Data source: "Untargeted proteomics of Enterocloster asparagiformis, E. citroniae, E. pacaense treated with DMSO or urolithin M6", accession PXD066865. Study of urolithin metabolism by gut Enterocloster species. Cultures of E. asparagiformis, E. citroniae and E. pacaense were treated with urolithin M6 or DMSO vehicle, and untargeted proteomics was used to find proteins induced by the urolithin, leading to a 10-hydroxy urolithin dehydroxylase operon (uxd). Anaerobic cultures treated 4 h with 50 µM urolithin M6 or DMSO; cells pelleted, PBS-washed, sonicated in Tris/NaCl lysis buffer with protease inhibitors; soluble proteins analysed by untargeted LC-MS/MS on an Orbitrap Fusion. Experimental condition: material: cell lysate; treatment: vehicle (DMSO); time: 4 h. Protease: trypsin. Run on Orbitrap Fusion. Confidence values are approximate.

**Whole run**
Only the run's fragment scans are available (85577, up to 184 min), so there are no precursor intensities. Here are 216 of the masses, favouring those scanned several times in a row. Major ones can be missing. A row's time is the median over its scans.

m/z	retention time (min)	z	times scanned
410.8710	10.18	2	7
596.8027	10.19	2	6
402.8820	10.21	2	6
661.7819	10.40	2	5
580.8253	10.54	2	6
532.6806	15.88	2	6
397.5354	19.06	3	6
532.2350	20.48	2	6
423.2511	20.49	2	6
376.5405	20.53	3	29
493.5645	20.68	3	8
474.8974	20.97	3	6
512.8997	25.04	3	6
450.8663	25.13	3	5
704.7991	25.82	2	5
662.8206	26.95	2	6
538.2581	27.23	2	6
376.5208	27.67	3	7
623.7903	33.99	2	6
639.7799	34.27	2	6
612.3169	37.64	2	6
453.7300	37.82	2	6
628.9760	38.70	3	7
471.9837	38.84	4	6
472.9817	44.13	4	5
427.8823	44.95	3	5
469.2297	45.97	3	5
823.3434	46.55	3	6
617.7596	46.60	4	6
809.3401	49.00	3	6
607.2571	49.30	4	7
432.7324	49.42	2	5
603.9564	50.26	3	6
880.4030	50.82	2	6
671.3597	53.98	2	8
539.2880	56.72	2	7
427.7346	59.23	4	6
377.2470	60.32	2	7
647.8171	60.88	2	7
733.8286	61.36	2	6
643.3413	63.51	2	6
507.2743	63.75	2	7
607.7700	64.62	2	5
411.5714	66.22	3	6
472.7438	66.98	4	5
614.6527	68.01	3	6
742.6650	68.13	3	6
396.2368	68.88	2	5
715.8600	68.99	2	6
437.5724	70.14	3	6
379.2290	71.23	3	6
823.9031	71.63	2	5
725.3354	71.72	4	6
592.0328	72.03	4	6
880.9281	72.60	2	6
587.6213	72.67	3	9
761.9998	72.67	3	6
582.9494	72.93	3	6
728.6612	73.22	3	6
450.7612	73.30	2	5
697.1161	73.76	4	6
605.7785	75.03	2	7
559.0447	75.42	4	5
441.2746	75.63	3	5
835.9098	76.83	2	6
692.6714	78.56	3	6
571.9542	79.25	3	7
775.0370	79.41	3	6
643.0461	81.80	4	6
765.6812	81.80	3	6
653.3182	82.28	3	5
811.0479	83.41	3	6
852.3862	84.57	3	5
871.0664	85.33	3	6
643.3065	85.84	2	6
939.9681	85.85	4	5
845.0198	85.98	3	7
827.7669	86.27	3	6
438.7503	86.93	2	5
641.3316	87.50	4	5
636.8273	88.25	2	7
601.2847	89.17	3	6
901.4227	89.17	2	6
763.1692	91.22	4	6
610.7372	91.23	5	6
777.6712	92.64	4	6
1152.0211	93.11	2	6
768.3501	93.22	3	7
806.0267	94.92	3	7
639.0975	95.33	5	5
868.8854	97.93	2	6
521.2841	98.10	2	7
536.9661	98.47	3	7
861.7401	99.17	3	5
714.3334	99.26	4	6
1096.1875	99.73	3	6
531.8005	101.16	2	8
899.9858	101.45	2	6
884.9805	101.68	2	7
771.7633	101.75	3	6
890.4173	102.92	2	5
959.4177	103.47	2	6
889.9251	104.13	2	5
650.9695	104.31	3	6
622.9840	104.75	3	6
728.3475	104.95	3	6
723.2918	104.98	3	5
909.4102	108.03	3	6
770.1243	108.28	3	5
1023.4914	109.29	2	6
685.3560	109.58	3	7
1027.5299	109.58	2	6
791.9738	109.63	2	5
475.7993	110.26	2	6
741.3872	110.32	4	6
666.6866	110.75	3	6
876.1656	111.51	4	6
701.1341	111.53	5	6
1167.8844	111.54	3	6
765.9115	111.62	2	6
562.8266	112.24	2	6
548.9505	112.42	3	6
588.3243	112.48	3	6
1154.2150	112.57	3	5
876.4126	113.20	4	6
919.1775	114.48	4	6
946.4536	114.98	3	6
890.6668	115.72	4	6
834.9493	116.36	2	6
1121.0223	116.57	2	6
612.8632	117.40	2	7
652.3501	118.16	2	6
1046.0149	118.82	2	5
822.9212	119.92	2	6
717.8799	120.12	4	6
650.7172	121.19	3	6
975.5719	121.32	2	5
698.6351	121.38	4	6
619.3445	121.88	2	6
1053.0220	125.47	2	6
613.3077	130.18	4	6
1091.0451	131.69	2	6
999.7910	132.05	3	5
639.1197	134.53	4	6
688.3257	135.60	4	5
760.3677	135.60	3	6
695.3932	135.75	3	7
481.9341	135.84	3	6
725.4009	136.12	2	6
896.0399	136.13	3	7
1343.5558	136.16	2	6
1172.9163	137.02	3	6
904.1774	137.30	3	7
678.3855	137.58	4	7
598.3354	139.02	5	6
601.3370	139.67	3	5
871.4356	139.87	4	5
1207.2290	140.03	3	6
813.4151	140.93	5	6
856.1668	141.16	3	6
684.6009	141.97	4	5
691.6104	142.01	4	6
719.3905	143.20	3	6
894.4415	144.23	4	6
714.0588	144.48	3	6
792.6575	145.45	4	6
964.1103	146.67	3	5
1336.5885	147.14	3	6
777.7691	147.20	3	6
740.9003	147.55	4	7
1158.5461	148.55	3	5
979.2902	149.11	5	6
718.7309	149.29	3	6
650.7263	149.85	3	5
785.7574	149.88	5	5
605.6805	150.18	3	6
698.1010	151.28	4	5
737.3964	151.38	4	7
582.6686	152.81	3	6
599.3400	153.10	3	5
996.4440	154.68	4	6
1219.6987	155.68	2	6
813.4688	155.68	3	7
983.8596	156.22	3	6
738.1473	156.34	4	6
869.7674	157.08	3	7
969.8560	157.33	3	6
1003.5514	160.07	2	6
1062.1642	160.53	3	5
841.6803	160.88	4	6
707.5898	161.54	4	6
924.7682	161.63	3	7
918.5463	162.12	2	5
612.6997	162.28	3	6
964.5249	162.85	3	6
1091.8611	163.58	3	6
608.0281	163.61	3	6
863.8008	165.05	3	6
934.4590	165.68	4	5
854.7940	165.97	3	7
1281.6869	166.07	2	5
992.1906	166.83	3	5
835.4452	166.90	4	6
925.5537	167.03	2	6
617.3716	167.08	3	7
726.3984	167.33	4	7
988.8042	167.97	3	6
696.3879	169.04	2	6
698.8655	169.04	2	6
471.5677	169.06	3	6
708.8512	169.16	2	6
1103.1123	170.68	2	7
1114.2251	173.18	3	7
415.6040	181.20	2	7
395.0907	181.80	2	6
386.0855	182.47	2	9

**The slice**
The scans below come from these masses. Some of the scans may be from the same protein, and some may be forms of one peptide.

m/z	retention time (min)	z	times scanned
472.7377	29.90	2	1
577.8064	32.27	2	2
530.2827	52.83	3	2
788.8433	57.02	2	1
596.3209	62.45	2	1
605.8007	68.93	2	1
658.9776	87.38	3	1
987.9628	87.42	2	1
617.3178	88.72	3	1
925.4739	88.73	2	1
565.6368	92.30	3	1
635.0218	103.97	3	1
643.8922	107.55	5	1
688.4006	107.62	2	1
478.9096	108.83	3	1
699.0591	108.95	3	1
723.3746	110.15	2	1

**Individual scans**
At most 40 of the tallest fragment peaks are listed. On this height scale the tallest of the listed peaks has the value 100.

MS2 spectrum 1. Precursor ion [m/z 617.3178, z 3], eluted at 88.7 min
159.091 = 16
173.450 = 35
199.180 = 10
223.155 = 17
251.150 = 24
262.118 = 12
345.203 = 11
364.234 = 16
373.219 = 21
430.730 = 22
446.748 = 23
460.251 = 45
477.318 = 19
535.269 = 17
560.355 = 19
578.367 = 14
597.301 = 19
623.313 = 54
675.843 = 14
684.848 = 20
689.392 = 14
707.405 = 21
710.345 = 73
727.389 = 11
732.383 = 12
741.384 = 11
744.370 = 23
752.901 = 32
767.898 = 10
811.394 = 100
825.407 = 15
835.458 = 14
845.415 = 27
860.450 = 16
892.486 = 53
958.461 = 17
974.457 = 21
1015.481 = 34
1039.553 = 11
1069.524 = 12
Likeliest peptide: HIILTEQGFTSYSPTR
Posterior probability: 99%
Fragment assignments: {"223.155": "a2", "251.150": "b2", "345.203": "b6-H2O++", "364.234": "b3", "373.219": "y3", "446.748": "b8++", "460.251": "y4", "477.318": "b4", "560.355": "b5-H2O", "578.367": "b5", "623.313": "y5", "689.392": "b6-H2O", "707.405": "b6", "710.345": "y6", "811.394": "y7", "835.458": "b7", "892.486": "b8", "958.461": "y8", "1015.481": "y9", "1039.553": "b9"}

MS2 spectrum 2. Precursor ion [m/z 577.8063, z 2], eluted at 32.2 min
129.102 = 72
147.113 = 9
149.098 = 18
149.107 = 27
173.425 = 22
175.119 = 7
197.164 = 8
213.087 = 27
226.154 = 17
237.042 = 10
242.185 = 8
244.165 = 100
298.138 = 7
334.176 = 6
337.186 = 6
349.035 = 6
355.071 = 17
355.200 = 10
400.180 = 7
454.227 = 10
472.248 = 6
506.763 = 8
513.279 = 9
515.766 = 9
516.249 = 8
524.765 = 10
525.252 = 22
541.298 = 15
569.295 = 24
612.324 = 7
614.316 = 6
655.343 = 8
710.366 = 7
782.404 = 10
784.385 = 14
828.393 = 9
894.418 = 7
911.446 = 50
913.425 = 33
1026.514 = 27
Likeliest peptide: KLEENPAEPK
Posterior probability: 99%
Fragment assignments: {"129.102": "y1-H2O", "147.113": "y1", "226.154": "y2-H2O", "242.185": "b2", "244.165": "y2", "298.138": "internal-PAE", "355.200": "y3-H2O", "541.298": "y5", "569.295": "prec-NH3++", "614.316": "b5", "655.343": "y6", "782.404": "b7", "784.385": "y7", "894.418": "b8-NH3", "911.446": "b8", "913.425": "y8", "1026.514": "y9"}

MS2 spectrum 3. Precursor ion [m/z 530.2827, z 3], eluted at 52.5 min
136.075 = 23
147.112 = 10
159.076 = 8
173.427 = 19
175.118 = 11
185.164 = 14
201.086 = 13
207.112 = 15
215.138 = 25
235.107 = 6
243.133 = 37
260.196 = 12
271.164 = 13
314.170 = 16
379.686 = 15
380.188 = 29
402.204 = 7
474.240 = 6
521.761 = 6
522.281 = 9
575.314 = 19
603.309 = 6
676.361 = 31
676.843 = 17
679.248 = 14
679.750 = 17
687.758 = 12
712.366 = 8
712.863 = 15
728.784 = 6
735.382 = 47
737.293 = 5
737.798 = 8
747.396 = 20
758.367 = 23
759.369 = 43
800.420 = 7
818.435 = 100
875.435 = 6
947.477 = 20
Likeliest peptide: not identified
Some peaks fit a peptide that may have been co-isolated: IEAATGIETR [z=2] - y1 175.118, b2 243.133, b3 314.170, y5 575.314, y6 676.361, y7 747.396, y8 818.435, y9 947.477

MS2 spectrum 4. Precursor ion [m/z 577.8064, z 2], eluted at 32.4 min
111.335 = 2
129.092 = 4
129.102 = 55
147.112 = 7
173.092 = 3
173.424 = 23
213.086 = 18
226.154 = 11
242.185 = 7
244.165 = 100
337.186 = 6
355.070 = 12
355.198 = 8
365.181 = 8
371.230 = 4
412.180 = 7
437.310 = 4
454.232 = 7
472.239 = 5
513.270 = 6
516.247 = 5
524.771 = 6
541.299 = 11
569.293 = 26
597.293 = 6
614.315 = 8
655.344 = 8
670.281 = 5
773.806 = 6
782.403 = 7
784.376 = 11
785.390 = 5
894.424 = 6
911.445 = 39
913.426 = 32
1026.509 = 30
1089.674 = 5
The same precursor as scan 2 and at about the same time. Shared peaks include scan 2's b8, y1, y2, y5, y6, y7, y8 and y9.
Likeliest peptide: KLEENPAEPK
Posterior probability: 99%
Fragment assignments: {"129.102": "y1-H2O", "147.112": "y1", "226.154": "y2-H2O", "242.185": "b2", "244.165": "y2", "355.198": "y3-H2O", "371.230": "b3", "412.180": "internal-ENPA", "541.299": "y5", "569.293": "prec-NH3++", "597.293": "b5-NH3", "614.315": "b5", "655.344": "y6", "782.403": "b7", "784.376": "y7", "894.424": "b8-NH3", "911.445": "b8", "913.426": "y8", "1026.509": "y9"}

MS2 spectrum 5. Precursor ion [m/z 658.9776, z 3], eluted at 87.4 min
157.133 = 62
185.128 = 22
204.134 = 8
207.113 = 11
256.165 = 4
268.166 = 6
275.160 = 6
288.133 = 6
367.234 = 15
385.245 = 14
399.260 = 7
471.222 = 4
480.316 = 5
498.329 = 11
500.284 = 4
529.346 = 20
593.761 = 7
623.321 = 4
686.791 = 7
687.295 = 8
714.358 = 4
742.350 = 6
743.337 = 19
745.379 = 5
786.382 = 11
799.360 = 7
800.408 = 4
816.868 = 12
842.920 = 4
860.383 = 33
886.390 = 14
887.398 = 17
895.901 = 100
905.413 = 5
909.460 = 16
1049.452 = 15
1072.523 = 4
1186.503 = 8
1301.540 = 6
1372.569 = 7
Likeliest peptide: AIASFLADHYSGSNSSYGK
Posterior probability: 99%
Fragment assignments: {"157.133": "a2", "185.128": "b2", "204.134": "y2", "256.165": "b3", "593.761": "y11++", "686.791": "y13++", "687.295": "y13++ iso1", "743.337": "y14++", "799.360": "y8", "816.868": "y15++", "860.383": "y16++", "886.390": "y9", "895.901": "y17++", "1049.452": "y10", "1186.503": "y11", "1301.540": "y12", "1372.569": "y13"}

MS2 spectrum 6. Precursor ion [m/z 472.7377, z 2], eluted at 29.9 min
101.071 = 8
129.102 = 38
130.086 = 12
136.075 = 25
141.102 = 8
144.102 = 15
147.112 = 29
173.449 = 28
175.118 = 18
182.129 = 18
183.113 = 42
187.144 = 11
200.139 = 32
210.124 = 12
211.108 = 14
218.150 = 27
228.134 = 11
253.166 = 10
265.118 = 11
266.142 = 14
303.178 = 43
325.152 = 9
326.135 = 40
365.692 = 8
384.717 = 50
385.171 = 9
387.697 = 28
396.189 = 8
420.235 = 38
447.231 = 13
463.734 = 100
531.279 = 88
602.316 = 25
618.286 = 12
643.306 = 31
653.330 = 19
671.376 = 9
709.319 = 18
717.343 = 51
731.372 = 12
Likeliest peptide: QVDAPSEAK
Posterior probability: 99%
Fragment assignments: {"101.071": "a1", "129.102": "y1-H2O", "130.086": "y1-NH3", "147.112": "y1", "200.139": "a2", "210.124": "b2-H2O", "211.108": "b2-NH3", "218.150": "y2", "228.134": "b2", "266.142": "y5++", "325.152": "b3-H2O", "326.135": "b3-NH3", "385.171": "internal-APSE", "396.189": "b4-H2O", "463.734": "prec-H2O++", "531.279": "y5", "602.316": "y6", "709.319": "b7-H2O", "717.343": "y7"}

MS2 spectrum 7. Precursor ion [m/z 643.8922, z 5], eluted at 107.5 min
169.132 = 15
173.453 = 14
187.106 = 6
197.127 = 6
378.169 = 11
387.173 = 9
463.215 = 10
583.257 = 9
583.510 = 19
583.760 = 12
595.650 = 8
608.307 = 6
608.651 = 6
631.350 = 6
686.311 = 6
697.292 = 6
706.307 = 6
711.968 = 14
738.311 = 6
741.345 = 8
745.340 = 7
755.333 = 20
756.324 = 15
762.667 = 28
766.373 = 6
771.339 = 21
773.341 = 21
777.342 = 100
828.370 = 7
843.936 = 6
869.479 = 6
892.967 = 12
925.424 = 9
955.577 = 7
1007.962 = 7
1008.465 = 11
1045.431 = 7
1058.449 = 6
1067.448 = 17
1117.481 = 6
Likeliest peptide: unassigned

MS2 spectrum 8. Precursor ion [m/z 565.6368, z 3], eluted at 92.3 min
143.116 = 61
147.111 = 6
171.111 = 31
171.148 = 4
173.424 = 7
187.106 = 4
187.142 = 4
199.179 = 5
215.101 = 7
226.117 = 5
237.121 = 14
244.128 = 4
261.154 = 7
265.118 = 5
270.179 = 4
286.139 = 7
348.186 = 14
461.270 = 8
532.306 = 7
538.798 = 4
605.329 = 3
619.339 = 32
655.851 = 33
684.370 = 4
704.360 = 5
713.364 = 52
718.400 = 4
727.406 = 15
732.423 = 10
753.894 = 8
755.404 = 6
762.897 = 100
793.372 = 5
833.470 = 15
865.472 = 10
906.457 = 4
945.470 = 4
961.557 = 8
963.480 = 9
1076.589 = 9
Likeliest peptide: AVVDAYDKTISALSNK
Posterior probability: 99%
Fragment assignments: {"143.116": "a2", "147.111": "y1", "171.111": "b2", "187.106": "internal-VD-CO", "215.101": "internal-VD", "244.128": "y2-NH3", "261.154": "y2", "270.179": "b3", "286.139": "internal-VDA", "348.186": "y3", "461.270": "y4", "532.306": "y5", "538.798": "y10++", "619.339": "y6", "655.851": "y12++", "704.360": "y13-H2O++", "713.364": "y13++", "732.423": "y7", "753.894": "y14-H2O++", "762.897": "y14++", "833.470": "y8", "945.470": "b9-H2O", "961.557": "y9", "963.480": "b9", "1076.589": "y10"}

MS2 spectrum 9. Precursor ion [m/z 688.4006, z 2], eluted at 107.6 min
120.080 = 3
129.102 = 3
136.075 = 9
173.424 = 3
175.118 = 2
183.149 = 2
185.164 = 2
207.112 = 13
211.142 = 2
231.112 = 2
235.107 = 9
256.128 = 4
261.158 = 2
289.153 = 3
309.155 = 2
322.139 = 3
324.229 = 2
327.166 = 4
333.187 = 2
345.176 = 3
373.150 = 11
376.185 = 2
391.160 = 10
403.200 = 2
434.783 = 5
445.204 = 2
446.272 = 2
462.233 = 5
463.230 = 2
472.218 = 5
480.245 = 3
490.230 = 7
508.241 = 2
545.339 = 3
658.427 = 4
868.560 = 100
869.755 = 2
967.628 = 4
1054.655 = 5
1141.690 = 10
Likeliest peptide: AYSSVPIIVISAR
Posterior probability: 99%
Fragment assignments: {"136.075": "immonium Y", "175.118": "y1", "183.149": "internal-PI-CO", "207.112": "a2", "211.142": "internal-PI", "235.107": "b2", "322.139": "b3", "324.229": "internal-PII", "333.187": "y3", "391.160": "b4-H2O", "434.783": "y8++", "446.272": "y4", "480.245": "a5", "490.230": "b5-H2O", "508.241": "b5", "545.339": "y5", "658.427": "y6", "868.560": "y8", "967.628": "y9", "1054.655": "y10", "1141.690": "y11"}

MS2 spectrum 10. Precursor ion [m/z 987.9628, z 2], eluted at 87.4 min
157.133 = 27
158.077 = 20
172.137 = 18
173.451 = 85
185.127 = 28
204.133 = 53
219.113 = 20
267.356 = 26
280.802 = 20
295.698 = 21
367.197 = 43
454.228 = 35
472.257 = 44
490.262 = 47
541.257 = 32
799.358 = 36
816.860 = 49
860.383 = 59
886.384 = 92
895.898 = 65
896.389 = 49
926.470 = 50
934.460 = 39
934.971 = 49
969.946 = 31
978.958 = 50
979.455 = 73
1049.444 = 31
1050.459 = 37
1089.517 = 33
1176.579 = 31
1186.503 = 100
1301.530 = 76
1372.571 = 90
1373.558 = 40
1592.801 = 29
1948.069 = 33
The same neutral mass as scan 5, at another charge and at about the same time. The peaks in common include that scan's y9, y10, y11, y12, y13, y15++, y16++ and y17++.
Likeliest peptide: AIASFLADHYSGSNSSYGK
Posterior probability: 99%
Fragment assignments: {"157.133": "a2", "185.127": "b2", "204.133": "y2", "367.197": "y3", "454.228": "y4", "472.257": "b5-H2O", "490.262": "b5", "541.257": "y5", "799.358": "y8", "816.860": "y15++", "860.383": "y16++", "886.384": "y9", "895.898": "y17++", "926.470": "b9", "978.958": "prec-H2O++", "979.455": "prec-NH3++", "1049.444": "y10", "1089.517": "b10", "1176.579": "b11", "1186.503": "y11", "1301.530": "y12", "1372.571": "y13"}

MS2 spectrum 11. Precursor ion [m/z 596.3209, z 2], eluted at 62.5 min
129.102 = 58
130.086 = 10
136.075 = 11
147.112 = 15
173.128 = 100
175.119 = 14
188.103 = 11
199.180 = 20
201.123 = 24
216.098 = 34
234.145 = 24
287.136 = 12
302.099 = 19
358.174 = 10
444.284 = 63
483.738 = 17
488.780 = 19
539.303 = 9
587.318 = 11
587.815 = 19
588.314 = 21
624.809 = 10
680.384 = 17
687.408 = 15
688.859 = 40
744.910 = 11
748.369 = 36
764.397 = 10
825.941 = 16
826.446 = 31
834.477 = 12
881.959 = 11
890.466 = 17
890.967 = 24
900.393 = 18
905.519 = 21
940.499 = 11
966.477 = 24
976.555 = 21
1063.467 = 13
Likeliest peptide: NTAAFKDPLSK
Posterior probability: 99%
Fragment assignments: {"129.102": "y1-H2O", "130.086": "y1-NH3", "147.112": "y1", "173.128": "internal-LS-CO", "188.103": "a2", "201.123": "internal-LS", "216.098": "b2", "234.145": "y2", "287.136": "b3", "358.174": "b4", "444.284": "y4", "488.780": "y9++", "539.303": "y10++", "587.318": "prec-H2O++", "587.815": "prec-NH3++", "588.314": "prec-NH3++ iso1", "687.408": "y6", "748.369": "b7", "834.477": "y7", "905.519": "y8", "940.499": "b9-H2O", "976.555": "y9"}

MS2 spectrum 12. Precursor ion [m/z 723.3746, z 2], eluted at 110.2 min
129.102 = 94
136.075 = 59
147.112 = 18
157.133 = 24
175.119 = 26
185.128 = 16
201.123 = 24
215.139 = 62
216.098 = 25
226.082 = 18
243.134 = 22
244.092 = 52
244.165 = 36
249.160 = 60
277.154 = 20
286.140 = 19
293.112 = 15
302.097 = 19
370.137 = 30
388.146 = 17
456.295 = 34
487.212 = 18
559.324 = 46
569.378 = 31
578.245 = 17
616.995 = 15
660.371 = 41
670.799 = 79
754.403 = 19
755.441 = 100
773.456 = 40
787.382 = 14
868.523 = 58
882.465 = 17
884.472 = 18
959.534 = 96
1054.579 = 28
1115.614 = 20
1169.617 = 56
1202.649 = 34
Likeliest peptide: NESGVWITPAFPK
Posterior probability: 99%
Fragment assignments: {"129.102": "y1-H2O", "147.112": "y1", "215.139": "internal-IT", "216.098": "a2", "226.082": "b2-H2O", "244.092": "b2", "244.165": "y2", "370.137": "b4-H2O", "388.146": "b4", "487.212": "b5", "559.324": "y5", "660.371": "y6", "755.441": "y7-H2O", "773.456": "y7", "959.534": "y8", "1115.614": "y10", "1202.649": "y11"}

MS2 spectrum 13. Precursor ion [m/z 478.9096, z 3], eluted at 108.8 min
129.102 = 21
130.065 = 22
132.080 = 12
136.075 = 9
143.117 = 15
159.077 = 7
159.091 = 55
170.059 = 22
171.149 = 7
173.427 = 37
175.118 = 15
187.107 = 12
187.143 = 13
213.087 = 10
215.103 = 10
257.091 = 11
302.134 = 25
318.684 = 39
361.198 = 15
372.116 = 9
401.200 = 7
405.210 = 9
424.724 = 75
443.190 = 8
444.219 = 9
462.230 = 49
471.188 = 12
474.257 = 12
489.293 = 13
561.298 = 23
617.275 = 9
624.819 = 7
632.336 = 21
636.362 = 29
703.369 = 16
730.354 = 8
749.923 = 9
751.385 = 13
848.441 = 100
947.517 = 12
Likeliest peptide: WSDVVPDFKWR
Posterior probability: 99%
Fragment assignments: {"159.091": "immonium W", "175.118": "y1", "187.107": "internal-DV-CO", "213.087": "internal-PD", "215.103": "internal-DV", "302.134": "internal-SDV", "318.684": "y4++", "361.198": "y2", "401.200": "internal-SDVV", "424.724": "y6++", "474.257": "y7++", "489.293": "y3", "624.819": "y10++", "636.362": "y4", "751.385": "y5", "848.441": "y6", "947.517": "y7"}
Likely interfering peptide: ASAEAWLAAVGTER [z=3] - b2 159.077, y3 405.210, y4 462.230, y5 561.298, y6 632.336, y7 703.369

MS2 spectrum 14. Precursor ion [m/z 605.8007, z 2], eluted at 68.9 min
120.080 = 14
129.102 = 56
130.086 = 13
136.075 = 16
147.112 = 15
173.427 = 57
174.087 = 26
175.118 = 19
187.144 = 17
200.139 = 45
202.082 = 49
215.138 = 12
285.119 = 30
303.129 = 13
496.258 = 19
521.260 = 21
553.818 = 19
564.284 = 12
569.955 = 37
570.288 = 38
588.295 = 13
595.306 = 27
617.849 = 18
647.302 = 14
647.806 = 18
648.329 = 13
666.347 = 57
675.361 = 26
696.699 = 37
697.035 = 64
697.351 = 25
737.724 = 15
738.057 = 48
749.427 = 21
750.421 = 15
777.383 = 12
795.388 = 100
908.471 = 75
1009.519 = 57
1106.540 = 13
Likeliest peptide: NSTLEATEFAK
Posterior probability: 99%
Fragment assignments: {"120.080": "immonium F", "129.102": "y1-H2O", "130.086": "y1-NH3", "147.112": "y1", "174.087": "a2", "187.144": "internal-TL-CO", "200.139": "y2-H2O", "202.082": "b2", "215.138": "internal-TL", "285.119": "b3-H2O", "303.129": "b3", "496.258": "y9-H2O++", "595.306": "y5", "648.329": "y6-H2O", "666.347": "y6", "777.383": "y7-H2O", "795.388": "y7", "908.471": "y8", "1009.519": "y9"}

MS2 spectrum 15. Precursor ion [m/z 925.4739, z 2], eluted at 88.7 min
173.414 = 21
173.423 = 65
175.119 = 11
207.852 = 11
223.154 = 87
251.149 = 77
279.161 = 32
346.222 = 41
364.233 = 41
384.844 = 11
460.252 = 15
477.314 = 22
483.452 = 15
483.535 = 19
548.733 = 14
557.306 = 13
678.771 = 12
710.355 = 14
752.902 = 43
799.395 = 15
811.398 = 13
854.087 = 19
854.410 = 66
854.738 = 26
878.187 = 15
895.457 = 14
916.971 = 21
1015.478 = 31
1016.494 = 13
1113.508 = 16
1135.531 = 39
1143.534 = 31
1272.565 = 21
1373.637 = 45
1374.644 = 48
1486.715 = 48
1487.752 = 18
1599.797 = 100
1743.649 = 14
The same neutral mass as scan 1, at another charge and at about the same time. The peaks in common include scan 1's b2, b3, b4, y4, y6, y7 and y9.
Likeliest peptide: HIILTEQGFTSYSPTR
Posterior probability: 99%
Fragment assignments: {"175.119": "y1", "223.154": "a2", "251.149": "b2", "346.222": "b3-H2O", "364.233": "b3", "460.252": "y4", "477.314": "b4", "710.355": "y6", "811.398": "y7", "916.971": "prec-NH3++", "1015.478": "y9", "1143.534": "y10", "1272.565": "y11", "1373.637": "y12", "1374.644": "y12 iso1", "1486.715": "y13", "1599.797": "y14"}

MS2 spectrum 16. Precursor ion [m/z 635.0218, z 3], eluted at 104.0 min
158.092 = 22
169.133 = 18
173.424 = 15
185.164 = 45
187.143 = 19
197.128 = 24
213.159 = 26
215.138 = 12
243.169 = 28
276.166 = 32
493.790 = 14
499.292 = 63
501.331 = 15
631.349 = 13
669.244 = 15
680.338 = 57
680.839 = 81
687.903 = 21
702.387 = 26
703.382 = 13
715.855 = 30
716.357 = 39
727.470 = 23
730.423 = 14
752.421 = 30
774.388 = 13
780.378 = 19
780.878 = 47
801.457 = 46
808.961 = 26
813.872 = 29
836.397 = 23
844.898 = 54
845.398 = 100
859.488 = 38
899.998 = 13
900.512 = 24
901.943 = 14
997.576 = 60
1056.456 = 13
Likeliest peptide: NATLEATEFAKPIIGISK
Posterior probability: 90%
Fragment assignments: {"158.092": "a2", "687.903": "y13++", "727.470": "y7", "752.421": "y14++", "808.961": "y15++", "859.488": "y16++"}

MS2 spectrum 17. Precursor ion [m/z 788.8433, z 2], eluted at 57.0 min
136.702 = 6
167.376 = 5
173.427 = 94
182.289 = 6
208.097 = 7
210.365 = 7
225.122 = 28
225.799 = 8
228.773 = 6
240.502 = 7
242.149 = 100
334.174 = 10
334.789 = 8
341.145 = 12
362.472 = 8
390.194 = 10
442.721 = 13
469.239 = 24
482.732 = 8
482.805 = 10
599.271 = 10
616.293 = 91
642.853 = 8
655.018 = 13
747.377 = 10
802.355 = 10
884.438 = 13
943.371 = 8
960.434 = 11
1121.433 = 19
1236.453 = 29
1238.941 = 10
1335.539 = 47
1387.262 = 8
Likeliest peptide: LQVDC[+58.0055]GTGEPENKE
Posterior probability: 90%
Fragment assignments: {"225.122": "b2-NH3", "242.149": "b2", "341.145": "internal-PEN", "390.194": "y3", "469.239": "internal-PENK", "599.271": "y5-NH3", "616.293": "y5", "802.355": "y7", "943.371": "b9-H2O", "960.434": "y9", "1121.433": "y10", "1236.453": "y11", "1335.539": "y12"}

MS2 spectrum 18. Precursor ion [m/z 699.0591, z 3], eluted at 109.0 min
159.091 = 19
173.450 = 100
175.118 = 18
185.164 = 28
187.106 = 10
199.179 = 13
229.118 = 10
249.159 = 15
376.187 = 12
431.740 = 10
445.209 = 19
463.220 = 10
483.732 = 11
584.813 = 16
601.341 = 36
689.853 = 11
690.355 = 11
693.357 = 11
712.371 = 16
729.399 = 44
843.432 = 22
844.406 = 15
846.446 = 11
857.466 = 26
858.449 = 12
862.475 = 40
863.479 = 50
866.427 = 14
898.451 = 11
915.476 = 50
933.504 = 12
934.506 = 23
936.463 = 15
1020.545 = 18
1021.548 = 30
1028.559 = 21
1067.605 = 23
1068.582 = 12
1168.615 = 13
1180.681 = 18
Likeliest peptide: LKGTLSDAAPILWQNGALAR
Posterior probability: 90%
Fragment assignments: {"159.091": "immonium W", "175.118": "y1", "601.341": "y6", "712.371": "y7-NH3", "729.399": "y7", "857.466": "b9", "898.451": "y8-NH3", "915.476": "y8", "1028.559": "y9", "1067.605": "b11", "1180.681": "b12"}

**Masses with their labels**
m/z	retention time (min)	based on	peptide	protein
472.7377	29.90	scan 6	QVDAPSEAK	Tat pathway signal protein (A0AA41FEE0)
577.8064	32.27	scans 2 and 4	KLEENPAEPK	Stage 0 sporulation protein A homolog (A0ABV1D3N5)
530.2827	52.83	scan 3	unassigned	-
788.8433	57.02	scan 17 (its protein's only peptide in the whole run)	LQVDC[+58.0055]GTGEPENKE	Helix-turn-helix domain-containing protein (A0A3E2V5R5) (rests on one peptide)
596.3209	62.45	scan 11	NTAAFKDPLSK	Tat pathway signal protein (A0AA41FEE0)
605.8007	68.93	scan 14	NSTLEATEFAK	Tat pathway signal protein (A0AA41FEE0)
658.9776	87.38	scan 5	AIASFLADHYSGSNSSYGK	Tat pathway signal protein (A0AA41FEE0)
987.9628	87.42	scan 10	AIASFLADHYSGSNSSYGK	Tat pathway signal protein (A0AA41FEE0)
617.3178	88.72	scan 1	HIILTEQGFTSYSPTR	Tat pathway signal protein (A0AA41FEE0)
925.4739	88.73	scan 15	HIILTEQGFTSYSPTR	Tat pathway signal protein (A0AA41FEE0)
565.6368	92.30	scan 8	AVVDAYDKTISALSNK	Tat pathway signal protein (A0AA41FEE0)
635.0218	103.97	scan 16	NATLEATEFAKPIIGISK	a variant or close relative of Tat pathway signal protein (A0AA41FEE0)
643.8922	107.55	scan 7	unassigned	-
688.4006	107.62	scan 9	AYSSVPIIVISAR	Stage 0 sporulation protein A homolog (A0ABV1D3N5)
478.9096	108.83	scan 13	WSDVVPDFKWR	a variant or close relative of Tat pathway signal protein (A0AA41FEE0)
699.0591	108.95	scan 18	LKGTLSDAAPILWQNGALAR	nrdD
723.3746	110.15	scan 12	NESGVWITPAFPK	nrdD

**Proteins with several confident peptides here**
- Scans 1, 5, 6, 8, 10, 11, 13, 14, 15 and 16: 8 peptides of Tat pathway signal protein (ABID13_002806, A0AA41FEE0, Enterocloster citroniae) or of its close relatives.
- Scans 2, 4 and 9: 2 peptides of Stage 0 sporulation protein A homolog (WMQ36_08525, A0ABV1D3N5, Enterocloster hominis). These scans cover residues 72-84 and 205-214 of its 229 residues.
- Scans 12 and 18: 2 peptides of Ribonucleoside-triphosphate reductase (nrdD, A0A3E2VQX0, Enterocloster citroniae). These scans cover residues 331-343 and 463-482 of its 719 residues.